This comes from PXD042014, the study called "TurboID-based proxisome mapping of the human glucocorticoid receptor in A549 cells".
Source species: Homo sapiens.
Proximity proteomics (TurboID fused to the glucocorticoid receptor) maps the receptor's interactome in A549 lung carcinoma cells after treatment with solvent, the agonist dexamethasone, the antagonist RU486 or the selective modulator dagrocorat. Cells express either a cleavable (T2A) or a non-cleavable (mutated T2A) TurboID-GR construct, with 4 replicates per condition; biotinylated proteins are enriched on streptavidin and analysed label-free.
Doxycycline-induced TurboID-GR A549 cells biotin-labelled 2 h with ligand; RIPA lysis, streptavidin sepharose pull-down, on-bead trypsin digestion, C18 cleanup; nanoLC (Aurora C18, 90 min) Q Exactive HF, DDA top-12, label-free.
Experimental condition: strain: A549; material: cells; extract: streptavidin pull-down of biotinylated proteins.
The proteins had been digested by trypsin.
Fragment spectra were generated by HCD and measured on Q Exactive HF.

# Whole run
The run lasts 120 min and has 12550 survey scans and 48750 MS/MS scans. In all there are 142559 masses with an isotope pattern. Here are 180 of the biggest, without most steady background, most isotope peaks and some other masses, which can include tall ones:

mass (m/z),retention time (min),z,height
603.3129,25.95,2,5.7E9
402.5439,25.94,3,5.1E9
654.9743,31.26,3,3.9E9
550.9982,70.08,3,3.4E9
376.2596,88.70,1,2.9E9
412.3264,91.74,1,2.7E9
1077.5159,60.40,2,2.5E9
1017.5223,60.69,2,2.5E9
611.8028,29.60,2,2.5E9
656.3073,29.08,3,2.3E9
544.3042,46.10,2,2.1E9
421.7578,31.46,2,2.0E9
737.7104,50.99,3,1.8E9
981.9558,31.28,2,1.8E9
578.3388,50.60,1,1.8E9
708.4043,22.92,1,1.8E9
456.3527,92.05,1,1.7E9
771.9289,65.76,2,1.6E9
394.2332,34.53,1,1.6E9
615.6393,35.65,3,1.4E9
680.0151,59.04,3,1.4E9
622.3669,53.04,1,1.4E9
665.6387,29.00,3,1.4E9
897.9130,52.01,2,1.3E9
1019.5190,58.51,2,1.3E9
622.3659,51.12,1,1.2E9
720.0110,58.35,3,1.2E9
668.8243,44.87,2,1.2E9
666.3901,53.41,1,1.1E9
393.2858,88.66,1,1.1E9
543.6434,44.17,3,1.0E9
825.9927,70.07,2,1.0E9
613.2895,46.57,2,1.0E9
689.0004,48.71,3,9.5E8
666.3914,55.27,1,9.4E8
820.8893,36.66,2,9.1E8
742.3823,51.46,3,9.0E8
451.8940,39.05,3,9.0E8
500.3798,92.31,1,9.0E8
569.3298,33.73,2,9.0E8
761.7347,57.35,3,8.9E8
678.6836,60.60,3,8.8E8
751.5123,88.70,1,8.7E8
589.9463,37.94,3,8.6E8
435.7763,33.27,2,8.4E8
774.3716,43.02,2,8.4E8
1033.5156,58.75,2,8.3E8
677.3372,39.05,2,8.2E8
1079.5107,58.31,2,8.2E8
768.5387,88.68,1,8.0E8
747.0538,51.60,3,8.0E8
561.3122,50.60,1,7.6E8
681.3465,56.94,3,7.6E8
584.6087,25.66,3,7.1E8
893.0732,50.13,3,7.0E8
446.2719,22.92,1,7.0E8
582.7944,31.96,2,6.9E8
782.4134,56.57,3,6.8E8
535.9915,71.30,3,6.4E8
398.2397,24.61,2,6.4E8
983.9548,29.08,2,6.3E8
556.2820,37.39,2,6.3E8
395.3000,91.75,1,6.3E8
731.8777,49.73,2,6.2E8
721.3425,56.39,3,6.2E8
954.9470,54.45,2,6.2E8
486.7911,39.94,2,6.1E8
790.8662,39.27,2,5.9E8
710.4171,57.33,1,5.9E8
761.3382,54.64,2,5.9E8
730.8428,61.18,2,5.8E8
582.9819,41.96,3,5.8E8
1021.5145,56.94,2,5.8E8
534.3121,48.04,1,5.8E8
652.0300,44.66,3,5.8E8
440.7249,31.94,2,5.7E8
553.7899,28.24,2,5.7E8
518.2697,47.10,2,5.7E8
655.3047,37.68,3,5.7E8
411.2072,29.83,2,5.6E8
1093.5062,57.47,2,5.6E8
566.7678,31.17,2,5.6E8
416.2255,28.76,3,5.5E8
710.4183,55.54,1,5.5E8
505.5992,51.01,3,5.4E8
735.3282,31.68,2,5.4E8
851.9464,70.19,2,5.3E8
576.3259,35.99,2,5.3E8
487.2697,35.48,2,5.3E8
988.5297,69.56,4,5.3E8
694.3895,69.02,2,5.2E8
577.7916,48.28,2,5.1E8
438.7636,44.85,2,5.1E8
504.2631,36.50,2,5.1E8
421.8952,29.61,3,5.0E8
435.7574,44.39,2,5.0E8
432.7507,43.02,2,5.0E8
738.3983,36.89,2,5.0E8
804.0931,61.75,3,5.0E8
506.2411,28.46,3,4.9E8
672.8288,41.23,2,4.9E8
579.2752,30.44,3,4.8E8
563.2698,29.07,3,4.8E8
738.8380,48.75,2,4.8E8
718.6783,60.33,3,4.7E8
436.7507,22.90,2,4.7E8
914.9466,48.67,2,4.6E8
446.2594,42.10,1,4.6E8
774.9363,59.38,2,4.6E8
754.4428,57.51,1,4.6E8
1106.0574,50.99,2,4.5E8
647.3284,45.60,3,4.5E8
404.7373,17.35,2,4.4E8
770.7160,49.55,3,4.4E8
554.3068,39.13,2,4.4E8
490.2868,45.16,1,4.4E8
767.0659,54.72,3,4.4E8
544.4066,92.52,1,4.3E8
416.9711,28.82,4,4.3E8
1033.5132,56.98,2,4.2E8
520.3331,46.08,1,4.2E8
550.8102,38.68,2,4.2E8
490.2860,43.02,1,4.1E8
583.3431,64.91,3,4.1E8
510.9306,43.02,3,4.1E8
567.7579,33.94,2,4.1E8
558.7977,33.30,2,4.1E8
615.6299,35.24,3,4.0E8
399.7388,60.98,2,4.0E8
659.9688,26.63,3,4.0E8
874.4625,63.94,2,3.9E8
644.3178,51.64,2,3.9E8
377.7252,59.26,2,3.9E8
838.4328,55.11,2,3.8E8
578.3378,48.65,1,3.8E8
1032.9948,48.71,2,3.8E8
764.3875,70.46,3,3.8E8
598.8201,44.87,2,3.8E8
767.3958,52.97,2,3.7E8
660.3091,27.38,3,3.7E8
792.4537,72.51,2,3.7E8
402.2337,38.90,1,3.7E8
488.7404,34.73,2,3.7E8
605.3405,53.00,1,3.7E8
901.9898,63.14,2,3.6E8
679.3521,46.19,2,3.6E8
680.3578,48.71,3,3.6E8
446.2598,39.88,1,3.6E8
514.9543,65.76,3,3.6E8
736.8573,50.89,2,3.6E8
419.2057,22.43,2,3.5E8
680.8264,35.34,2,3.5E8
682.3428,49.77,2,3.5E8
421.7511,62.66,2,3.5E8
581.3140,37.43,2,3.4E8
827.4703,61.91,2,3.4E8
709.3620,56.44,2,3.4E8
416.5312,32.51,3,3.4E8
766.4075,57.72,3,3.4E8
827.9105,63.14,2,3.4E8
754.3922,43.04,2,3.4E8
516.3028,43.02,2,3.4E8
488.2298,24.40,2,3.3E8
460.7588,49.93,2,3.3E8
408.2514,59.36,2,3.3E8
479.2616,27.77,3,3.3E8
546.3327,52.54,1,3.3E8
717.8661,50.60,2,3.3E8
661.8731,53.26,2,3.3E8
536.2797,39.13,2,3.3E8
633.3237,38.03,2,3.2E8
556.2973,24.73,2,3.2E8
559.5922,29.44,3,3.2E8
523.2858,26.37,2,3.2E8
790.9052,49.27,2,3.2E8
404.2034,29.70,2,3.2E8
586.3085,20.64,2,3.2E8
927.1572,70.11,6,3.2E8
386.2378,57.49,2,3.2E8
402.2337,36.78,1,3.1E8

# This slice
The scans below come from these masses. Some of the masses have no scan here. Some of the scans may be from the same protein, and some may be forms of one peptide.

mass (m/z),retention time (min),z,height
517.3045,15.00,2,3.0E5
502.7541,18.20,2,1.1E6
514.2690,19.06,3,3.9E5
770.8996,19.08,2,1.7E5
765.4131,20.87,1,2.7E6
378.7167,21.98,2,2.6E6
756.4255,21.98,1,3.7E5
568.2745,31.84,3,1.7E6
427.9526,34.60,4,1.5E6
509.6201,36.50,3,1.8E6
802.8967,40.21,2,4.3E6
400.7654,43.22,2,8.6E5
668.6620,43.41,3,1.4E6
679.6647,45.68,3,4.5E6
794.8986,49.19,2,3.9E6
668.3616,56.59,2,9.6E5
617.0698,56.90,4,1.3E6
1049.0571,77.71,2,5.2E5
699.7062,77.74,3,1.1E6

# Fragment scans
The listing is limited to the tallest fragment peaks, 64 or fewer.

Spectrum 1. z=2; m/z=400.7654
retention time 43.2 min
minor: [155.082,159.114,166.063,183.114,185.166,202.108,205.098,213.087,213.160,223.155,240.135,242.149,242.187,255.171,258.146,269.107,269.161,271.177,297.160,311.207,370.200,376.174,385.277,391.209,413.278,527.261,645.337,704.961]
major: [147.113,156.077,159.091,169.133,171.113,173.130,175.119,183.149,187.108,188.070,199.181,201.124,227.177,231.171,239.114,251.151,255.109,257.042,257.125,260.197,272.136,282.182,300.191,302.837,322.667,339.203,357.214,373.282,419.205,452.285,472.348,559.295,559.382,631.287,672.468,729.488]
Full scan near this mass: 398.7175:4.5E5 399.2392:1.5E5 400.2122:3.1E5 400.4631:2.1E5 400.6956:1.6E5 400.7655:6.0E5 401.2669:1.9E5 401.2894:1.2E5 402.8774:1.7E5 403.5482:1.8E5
Assignments:
147.113	y1 +K
260.197	y2 +L
373.282	y3 +L
472.348	y4 +V
559.382	y5 +S
672.468	y6 +L
729.488	y7 +G
242.149	b3 +AGL
242.187	y2-H2O
240.135	GLS-H2O internal
258.146	GLS internal
282.182	LSV-H2O internal
300.191	LSV internal
357.214	GLSV internal
413.278	LSVL internal
Best hit: AGLSVLLK
Certainty: 0.99
From: GPI-anchor transamidase component PIGT (PIGT, Q969N2)

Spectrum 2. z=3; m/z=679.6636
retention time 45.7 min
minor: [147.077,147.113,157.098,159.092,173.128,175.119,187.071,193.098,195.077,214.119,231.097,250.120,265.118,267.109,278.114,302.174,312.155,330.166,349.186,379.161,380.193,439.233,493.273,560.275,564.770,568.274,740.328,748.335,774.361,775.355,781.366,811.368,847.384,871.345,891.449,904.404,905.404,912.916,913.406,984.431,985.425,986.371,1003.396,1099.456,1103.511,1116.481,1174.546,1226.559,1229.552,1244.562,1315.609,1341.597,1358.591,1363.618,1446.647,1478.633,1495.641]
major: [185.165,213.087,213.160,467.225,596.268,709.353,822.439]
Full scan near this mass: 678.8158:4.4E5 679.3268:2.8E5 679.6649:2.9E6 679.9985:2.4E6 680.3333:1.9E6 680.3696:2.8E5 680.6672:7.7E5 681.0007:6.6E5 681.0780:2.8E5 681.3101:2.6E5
Assignments: nothing assigned
Best hit: none found

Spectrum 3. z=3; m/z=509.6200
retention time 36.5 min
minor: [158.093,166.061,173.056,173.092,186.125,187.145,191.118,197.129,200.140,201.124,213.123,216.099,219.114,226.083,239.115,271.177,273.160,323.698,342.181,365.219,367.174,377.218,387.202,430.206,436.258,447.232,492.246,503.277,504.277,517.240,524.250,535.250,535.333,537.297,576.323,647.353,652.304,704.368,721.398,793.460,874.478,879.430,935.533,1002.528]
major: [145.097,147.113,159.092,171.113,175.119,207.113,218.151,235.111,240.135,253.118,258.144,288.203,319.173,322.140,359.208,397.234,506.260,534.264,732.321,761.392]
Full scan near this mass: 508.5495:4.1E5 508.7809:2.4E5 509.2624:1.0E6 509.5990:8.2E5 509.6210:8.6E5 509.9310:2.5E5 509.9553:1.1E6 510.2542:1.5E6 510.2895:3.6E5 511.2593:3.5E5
Assignments:
147.113	y1 +K
218.151	y2 +A
365.219	y3 +F
436.258	y4 +A
535.333	y5 +V
721.398	y6 +W
935.533	y8 +TL
173.092	b2 +AT
200.140	y2-H2O
201.124	y2-NH3
704.368	y6-NH3
576.323	y10-H2O++
537.297	b10-H2O++
145.097	a2
159.092	imm(W)
Best hit: ATGKPHTLWVAFAK
Certainty: 0.99
From: Pre-mRNA-splicing factor SYF1 (XAB2, Q9HCS7)

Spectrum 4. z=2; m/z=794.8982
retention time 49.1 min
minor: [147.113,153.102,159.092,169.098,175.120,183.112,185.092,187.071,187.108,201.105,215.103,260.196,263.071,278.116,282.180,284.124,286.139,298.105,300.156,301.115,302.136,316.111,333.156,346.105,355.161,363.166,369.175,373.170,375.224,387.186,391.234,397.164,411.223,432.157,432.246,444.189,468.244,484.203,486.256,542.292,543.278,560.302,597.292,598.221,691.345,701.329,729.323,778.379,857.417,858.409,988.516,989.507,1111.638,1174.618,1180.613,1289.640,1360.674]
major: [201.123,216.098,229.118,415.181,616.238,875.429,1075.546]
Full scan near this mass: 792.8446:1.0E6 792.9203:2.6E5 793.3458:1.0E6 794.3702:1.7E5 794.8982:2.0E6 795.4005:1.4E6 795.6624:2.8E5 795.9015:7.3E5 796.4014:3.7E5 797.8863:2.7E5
Assignments:
147.113	y1 +K
260.196	y2 +L
375.224	y3 +D
432.246	y4 +G
560.302	y5 +Q
691.345	y6 +M
778.379	y7 +S
875.429	y8 +P
988.516	y9 +L
1075.546	y10 +S
1174.618	y11 +V
1289.640	y12 +D
1360.674	y13 +A
229.118	b2 +VE
300.156	b3 +A
415.181	b4 +D
542.292	y5-H2O
543.278	y5-NH3
857.417	y8-H2O
858.409	y8-NH3
201.123	a2
387.186	a4
169.098	VS-H2O internal
185.092	PS internal
187.071	AD internal
187.108	VS internal
215.103	DV internal
284.124	DVS-H2O internal
286.139	ADV internal
301.115	QGD internal
302.136	DVS internal
373.170	ADVS internal
432.157	MQGD internal
444.189	PSMQ internal
616.238	PSMQGD internal
Best hit: VEADVSLPSMQGDLK
Certainty: 0.99
From: Protein AHNAK2 (AHNAK2, Q8IVF2)

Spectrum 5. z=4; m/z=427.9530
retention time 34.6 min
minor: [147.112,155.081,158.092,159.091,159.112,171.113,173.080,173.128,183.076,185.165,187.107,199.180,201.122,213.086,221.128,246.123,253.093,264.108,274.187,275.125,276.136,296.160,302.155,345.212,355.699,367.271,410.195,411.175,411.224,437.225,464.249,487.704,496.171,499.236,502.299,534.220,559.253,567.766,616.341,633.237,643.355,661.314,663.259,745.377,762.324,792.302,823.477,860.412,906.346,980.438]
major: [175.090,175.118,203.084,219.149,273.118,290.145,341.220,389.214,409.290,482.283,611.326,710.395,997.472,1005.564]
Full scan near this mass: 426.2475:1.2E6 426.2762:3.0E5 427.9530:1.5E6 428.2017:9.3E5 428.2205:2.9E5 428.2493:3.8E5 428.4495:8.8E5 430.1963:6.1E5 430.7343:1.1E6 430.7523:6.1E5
Assignments:
175.118	y1 +R
290.145	y2 +D
389.214	y3 +V
502.299	y4 +L
616.341	y5 +N
745.377	y6 +E
860.412	y7 +D
997.472	y8 +H
499.236	y8++
567.766	y9++ +H
203.084	b2 +MA
302.155	b3 +V
158.092	y1-NH3
273.118	y2-NH3
980.438	y8-NH3
559.253	y9-NH3++
175.090	a2
159.112	VS-CO internal
171.113	AV internal
187.107	VS internal
253.093	HD internal
275.125	HH internal
411.175	SWH internal
159.091	imm(W)
Best hit: MAVSWHHDENLVDR
Certainty: 0.99
From: Alpha-ketoglutarate-dependent dioxygenase FTO (FTO, Q9C0B1)

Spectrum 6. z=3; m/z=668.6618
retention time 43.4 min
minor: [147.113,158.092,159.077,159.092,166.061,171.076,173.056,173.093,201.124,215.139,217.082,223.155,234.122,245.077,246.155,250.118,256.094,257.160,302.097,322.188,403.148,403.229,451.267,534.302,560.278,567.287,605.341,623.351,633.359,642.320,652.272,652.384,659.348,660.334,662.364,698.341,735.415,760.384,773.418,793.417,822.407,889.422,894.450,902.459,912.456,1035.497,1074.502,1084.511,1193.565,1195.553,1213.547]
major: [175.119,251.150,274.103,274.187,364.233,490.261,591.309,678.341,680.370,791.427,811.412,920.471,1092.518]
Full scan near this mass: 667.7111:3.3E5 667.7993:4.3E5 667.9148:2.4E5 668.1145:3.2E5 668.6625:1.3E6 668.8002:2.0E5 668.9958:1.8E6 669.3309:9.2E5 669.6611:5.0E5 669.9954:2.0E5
Assignments:
175.119	y1 +R
274.187	y2 +V
403.229	y3 +E
490.261	y4 +S
591.309	y5 +T
678.341	y6 +S
791.427	y7 +L
920.471	y8 +E
1035.497	y9 +D
1092.518	y10 +G
1193.565	y11 +T
251.150	b2 +LH
364.233	b3 +L
451.267	b4 +S
623.351	b6 +TA
680.370	b7 +G
811.412	b8 +M
912.456	b9 +T
1084.511	b11 +GD
1213.547	b12 +E
158.092	y1-NH3
257.160	y2-NH3
660.334	y6-H2O
773.418	y7-H2O
902.459	y8-H2O
1074.502	y10-H2O
534.302	b5-H2O
605.341	b6-H2O
662.364	b7-H2O
894.450	b9-H2O
223.155	a2
159.077	TG internal
173.056	GD internal
173.093	TA internal
201.124	LS internal
217.082	SE internal
245.077	DE internal
256.094	TGD-H2O internal
274.103	TGD internal
302.097	GDE internal
403.148	TGDE internal
Best hit: LHLSTAGMTGDELSTSEVR
Certainty: 0.99
From: Protein AHNAK2 (AHNAK2, Q8IVF2)

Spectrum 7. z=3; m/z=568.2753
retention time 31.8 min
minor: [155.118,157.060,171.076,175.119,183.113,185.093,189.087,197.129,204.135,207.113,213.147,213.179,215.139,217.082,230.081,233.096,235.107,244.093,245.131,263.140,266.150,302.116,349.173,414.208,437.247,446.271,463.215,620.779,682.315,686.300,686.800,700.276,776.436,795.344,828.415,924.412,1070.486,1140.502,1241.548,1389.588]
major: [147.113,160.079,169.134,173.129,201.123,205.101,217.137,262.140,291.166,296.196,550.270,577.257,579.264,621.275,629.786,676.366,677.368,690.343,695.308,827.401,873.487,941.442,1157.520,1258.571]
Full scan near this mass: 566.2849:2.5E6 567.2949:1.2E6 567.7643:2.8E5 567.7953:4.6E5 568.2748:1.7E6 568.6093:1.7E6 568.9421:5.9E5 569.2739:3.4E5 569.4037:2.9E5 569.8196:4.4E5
Assignments:
147.113	y1 +K
262.140	y2 +D
349.173	y3 +S
463.215	y4 +N
577.257	y5 +N
690.343	y6 +L
827.401	y7 +H
414.208	y7++
941.442	y8 +N
1070.486	y9 +E
1157.520	y10 +S
579.264	y10++
1258.571	y11 +T
629.786	y11++
695.308	y12++ +M
201.123	b2 +LS
924.412	y8-NH3
1140.502	y10-NH3
1241.548	y11-NH3
620.779	y11-H2O++
621.275	y11-NH3++
686.300	y12-H2O++
686.800	y12-NH3++
183.113	b2-H2O
296.196	b3-H2O
173.129	a2
171.076	TS-H2O internal
189.087	TS internal
205.101	MT-CO internal
217.082	SE internal
217.137	IM-CO internal
233.096	MT internal
244.093	EN internal
245.131	IM internal
Best hit: LSIMTSENHLNNSDK
Certainty: 0.99
From: Fermitin family homolog 2 (FERMT2, Q96AC1)

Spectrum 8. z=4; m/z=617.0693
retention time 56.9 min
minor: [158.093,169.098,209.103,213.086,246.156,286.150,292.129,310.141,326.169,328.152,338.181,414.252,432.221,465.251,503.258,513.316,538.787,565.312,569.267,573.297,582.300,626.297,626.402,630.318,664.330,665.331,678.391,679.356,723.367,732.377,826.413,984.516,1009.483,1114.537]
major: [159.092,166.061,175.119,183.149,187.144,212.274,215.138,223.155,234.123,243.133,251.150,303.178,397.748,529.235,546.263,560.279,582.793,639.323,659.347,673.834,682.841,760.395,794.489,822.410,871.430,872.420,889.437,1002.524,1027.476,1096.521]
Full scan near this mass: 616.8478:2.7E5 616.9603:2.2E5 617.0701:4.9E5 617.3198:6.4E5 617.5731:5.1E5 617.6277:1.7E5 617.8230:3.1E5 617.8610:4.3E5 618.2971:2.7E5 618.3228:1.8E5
Assignments:
175.119	y1 +R
303.178	y2 +Q
432.221	y3 +E
546.263	y4 +N
659.347	y5 +L
760.395	y6 +T
889.437	y7 +E
1002.524	y8 +L
251.150	b2 +IH
338.181	b3 +S
565.312	b5 +IN
678.391	b6 +L
465.251	b8++ +HN
538.787	b9++ +F
582.300	b10++ +S
639.323	b11++ +N
682.841	b12++ +S
732.377	b13++ +V
158.093	y1-NH3
286.150	y2-NH3
529.235	y4-NH3
871.430	y7-H2O
872.420	y7-NH3
984.516	y8-H2O
573.297	b10-H2O++
630.318	b11-H2O++
673.834	b12-H2O++
723.367	b13-H2O++
223.155	a2
187.144	TL-CO internal
215.138	TL internal
243.133	LE internal
Best hit: IHSINLHNFSNSVLETLNEQR
Certainty: 0.99
From: Zinc finger and BTB domain-containing protein 20 (ZBTB20, Q9HC78)

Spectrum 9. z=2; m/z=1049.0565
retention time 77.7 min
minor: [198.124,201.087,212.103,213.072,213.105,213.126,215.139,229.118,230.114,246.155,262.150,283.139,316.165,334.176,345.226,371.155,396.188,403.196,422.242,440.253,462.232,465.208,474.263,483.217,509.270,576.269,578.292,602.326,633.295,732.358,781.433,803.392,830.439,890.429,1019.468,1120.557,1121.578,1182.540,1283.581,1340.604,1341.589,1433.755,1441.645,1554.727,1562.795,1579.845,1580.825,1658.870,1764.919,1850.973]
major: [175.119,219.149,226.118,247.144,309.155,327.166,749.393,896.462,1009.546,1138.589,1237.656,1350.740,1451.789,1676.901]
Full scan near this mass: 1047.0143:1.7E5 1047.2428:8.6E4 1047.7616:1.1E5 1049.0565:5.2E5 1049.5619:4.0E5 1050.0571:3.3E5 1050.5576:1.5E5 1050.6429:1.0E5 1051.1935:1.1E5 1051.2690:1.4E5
Assignments:
175.119	y1 +R
246.155	y2 +A
345.226	y3 +V
474.263	y4 +E
602.326	y5 +Q
749.393	y6 +F
896.462	y7 +F
1009.546	y8 +L
1138.589	y9 +E
1237.656	y10 +V
1350.740	y11 +I
1451.789	y12 +T
1579.845	y13 +Q
1676.901	y14 +P
1850.973	y16 +SS
247.144	b2 +FV
334.176	b3 +S
830.439	y14-NH3++
316.165	b3-H2O
403.196	b4-H2O
219.149	a2
198.124	PQ-CO internal
212.103	QT-H2O internal
215.139	TI internal
226.118	PQ internal
229.118	VE internal
230.114	QT internal
309.155	PQT-H2O internal
327.166	PQT internal
440.253	PQTI internal
Best hit: FVSSPQTIVELFFQEVAR
Certainty: 0.99
From: Nuclear pore complex protein Nup160 (NUP160, Q12769)

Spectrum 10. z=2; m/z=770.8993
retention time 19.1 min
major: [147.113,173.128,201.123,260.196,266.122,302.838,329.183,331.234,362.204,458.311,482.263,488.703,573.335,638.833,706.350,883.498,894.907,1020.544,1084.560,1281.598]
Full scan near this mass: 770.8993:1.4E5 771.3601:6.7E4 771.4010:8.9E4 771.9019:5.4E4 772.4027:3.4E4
Assignments:
147.113	y1 +K
260.196	y2 +L
331.234	y3 +A
573.335	y5 +NQ
1084.560	y9
201.123	b2 +TV
329.183	b3 +Q
1281.598	b11
883.498	y8-CH4SO
173.128	a2
266.122	QH internal
Best hit: TVQQHQM[Oxidation]VNQALK
Certainty: 0.99
From: BolA-like protein 3 (BOLA3, Q53S33)

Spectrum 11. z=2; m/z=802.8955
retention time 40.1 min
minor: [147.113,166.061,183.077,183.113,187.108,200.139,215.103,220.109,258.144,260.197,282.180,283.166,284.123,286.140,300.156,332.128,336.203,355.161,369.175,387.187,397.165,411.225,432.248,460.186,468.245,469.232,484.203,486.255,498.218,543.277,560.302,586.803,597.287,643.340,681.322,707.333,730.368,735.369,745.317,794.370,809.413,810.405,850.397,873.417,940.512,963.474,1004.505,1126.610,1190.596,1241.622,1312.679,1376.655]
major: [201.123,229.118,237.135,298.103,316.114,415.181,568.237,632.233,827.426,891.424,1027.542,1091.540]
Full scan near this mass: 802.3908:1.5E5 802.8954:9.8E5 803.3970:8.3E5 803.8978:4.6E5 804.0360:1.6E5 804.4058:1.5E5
Against scan 4, the neutral mass is about 15.99 Da heavier. The peaks in common include that scan's b2, b3, b4, y1, y2, y4 and y5. Moved by the same mass: that scan's y6 to 707.333, y7 to 794.370, y8 to 891.424, y9 to 1004.505, y10 to 1091.540.
Assignments:
147.113	y1 +K
260.197	y2 +L
432.248	y4 +GD
560.302	y5 +Q
707.333	y6 +M[Oxidation]
794.370	y7 +S
891.424	y8 +P
1004.505	y9 +L
1091.540	y10 +S
1190.596	y11 +V
1376.655	y13 +AD
229.118	b2 +VE
300.156	b3 +A
415.181	b4 +D
543.277	y5-NH3
643.340	y6-CH4SO
730.368	y7-CH4SO
827.426	y8-CH4SO
873.417	y8-H2O
940.512	y9-CH4SO
1027.542	y10-CH4SO
1126.610	y11-CH4SO
586.803	y11-H2O++
1312.679	y13-CH4SO
397.165	b4-H2O
201.123	a2
387.187	a4
187.108	VS internal
215.103	DV internal
286.140	ADV internal
298.103	EAD-H2O internal
316.114	EAD internal
332.128	PSM[Oxidation] internal
460.186	PSM[Oxidation]Q internal
632.233	PSM[Oxidation]QGD internal
Best hit: VEADVSLPSM[Oxidation]QGDLK
Certainty: 0.99
From: Protein AHNAK2 (AHNAK2, Q8IVF2)

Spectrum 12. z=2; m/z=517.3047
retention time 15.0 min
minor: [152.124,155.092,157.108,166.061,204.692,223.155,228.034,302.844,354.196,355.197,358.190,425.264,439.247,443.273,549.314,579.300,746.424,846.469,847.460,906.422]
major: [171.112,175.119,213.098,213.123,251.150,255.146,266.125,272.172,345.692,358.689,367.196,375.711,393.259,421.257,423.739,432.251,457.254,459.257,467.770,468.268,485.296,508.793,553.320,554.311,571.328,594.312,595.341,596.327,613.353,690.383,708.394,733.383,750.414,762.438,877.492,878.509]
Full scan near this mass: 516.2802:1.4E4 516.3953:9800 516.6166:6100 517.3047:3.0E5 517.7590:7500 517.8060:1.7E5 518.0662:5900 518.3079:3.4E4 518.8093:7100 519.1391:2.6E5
Assignments:
175.119	y1 +R
272.172	y2 +P
485.296	y4 +GR
613.353	y5 +Q
750.414	y6 +H
375.711	y6++
432.251	y7++ +L
467.770	y8++ +A
171.112	b2 +VA
421.257	b4 +LH
549.314	b5 +Q
762.438	b7 +GR
157.108	y1-H2O
255.146	y2-NH3
468.268	y4-NH3
596.327	y5-NH3
733.383	y6-NH3
367.196	y6-NH3++
846.469	y7-NH3
423.739	y7-NH3++
459.257	y8-NH3++
393.259	a4
508.793	p-NH3++
223.155	LH-CO internal
251.150	LH internal
266.125	HQ internal
Best hit: VALHQGRPR
Certainty: 0.99
From: Pre-mRNA-splicing factor SYF1 (XAB2, Q9HCS7)

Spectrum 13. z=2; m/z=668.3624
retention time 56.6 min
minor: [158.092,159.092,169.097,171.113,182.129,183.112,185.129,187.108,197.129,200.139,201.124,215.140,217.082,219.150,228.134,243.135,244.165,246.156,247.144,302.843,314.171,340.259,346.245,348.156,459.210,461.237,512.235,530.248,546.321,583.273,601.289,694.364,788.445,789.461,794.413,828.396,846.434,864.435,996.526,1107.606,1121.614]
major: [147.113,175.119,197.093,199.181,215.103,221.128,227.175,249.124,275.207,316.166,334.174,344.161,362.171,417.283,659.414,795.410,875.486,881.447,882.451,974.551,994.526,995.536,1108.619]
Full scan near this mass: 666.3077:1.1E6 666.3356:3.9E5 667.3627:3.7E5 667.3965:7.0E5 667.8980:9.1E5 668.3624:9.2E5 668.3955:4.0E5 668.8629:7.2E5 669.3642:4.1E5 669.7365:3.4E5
Assignments:
147.113	y1 +K
275.207	y2 +K
346.245	y3 +A
417.283	y4 +A
546.321	y5 +E
659.414	y6 +L
788.445	y7 +E
875.486	y8 +S
974.551	y9 +V
1121.614	y10 +F
215.103	b2 +[Acetyl]-AT
362.171	b3 +F
461.237	b4 +V
197.093	b2-H2O
344.161	b3-H2O
187.108	a2
334.174	a3
314.171	LEA internal
459.210	SELE internal
Best hit: [Acetyl]-ATFVSELEAAKK
Certainty: 0.99
From: Transcriptional adapter 1 (TADA1, Q96BN2)
Further peaks fit a co-eluting peptide: LILISTNGSFIR, charge 2, m/z 667.40; its peaks: y1 175.119, b2 227.175, b3 340.259, y7 794.413, y8 881.447, y9 994.526

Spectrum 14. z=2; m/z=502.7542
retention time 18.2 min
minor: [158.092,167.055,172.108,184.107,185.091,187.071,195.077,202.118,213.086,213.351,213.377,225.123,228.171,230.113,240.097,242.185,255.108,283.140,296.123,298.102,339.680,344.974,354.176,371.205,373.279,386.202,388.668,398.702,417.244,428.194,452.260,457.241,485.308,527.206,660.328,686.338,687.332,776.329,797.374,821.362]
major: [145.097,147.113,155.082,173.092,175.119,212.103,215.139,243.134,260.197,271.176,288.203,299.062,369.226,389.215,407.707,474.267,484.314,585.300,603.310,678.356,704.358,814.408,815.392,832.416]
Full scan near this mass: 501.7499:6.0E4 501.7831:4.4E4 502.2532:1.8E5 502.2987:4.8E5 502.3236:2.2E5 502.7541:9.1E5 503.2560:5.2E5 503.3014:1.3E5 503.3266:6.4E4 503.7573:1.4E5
Assignments:
175.119	y1 +R
288.203	y2 +L
417.244	y3 +E
474.267	y4 +G
603.310	y5 +E
704.358	y6 +T
832.416	y7 +Q
173.092	b2 +AT
158.092	y1-NH3
271.176	y2-NH3
457.241	y4-NH3
585.300	y5-H2O
687.332	y6-NH3
814.408	y7-H2O
815.392	y7-NH3
407.707	y7-H2O++
155.082	b2-H2O
283.140	b3-H2O
145.097	a2
187.071	EG internal
202.118	TQ-CO internal
212.103	TQ-H2O internal
215.139	EL-CO internal
225.123	EL-H2O internal
230.113	TQ internal
243.134	EL internal
Best hit: ATQTEGELR
Certainty: 0.99
From: BolA-like protein 3 (BOLA3, Q53S33)

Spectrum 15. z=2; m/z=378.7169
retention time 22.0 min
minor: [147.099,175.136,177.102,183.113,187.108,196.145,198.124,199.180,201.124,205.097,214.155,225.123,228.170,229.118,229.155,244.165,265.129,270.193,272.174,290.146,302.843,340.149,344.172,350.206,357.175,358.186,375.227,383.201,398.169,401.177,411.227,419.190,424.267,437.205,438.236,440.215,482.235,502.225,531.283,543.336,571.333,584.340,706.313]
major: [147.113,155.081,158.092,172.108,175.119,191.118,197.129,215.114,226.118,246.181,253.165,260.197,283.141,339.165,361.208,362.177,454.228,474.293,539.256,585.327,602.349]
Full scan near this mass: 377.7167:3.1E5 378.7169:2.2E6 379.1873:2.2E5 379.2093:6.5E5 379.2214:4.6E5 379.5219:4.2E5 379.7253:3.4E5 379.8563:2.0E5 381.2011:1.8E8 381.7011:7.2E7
Assignments:
147.113	y1 +K
246.181	y2 +V
361.208	y3 +D
474.293	y4 +I
602.349	y5 +Q
350.206	y6++ +P
155.081	b2 +GP
283.141	b3 +Q
228.170	y2-H2O
229.155	y2-NH3
584.340	y5-H2O
585.327	y5-NH3
265.129	b3-H2O
357.175	QID internal
454.228	PQID internal
Best hit: GPQIDVK
Certainty: 0.90

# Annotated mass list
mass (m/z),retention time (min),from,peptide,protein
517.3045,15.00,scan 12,VALHQGRPR,XAB2
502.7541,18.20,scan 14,ATQTEGELR,BOLA3
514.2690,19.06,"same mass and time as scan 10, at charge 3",TVQQHQM[Oxidation]VNQALK,BOLA3
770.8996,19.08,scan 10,TVQQHQM[Oxidation]VNQALK,BOLA3
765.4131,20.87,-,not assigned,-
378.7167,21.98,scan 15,GPQIDVK,-
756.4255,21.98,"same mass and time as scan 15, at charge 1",GPQIDVK,-
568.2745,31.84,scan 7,LSIMTSENHLNNSDK,FERMT2
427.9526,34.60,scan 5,MAVSWHHDENLVDR,FTO
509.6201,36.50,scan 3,ATGKPHTLWVAFAK,XAB2
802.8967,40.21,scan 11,VEADVSLPSM[Oxidation]QGDLK,AHNAK2
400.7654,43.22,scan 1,AGLSVLLK,PIGT
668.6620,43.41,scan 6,LHLSTAGMTGDELSTSEVR,AHNAK2
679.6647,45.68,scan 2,not assigned,-
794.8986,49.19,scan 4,VEADVSLPSMQGDLK,AHNAK2
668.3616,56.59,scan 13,[Acetyl]-ATFVSELEAAKK,TADA1
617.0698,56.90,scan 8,IHSINLHNFSNSVLETLNEQR,ZBTB20
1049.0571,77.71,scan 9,FVSSPQTIVELFFQEVAR,NUP160
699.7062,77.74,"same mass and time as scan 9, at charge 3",FVSSPQTIVELFFQEVAR,NUP160

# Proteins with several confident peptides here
- Scans 3 and 12: 2 peptides of Pre-mRNA-splicing factor SYF1 (XAB2, Q9HCS7). These scans cover residues 364-372 and 390-403 of its 855 residues.
- Scans 4, 6 and 11: 2 peptides of Protein AHNAK2 (AHNAK2, Q8IVF2). These scans cover residues 1193-1207 and 5280-5298 of its 5795 residues.
- Scans 10 and 14: 2 peptides of BolA-like protein 3 (BOLA3, Q53S33). These scans cover residues 27-35 and 77-89 of its 107 residues.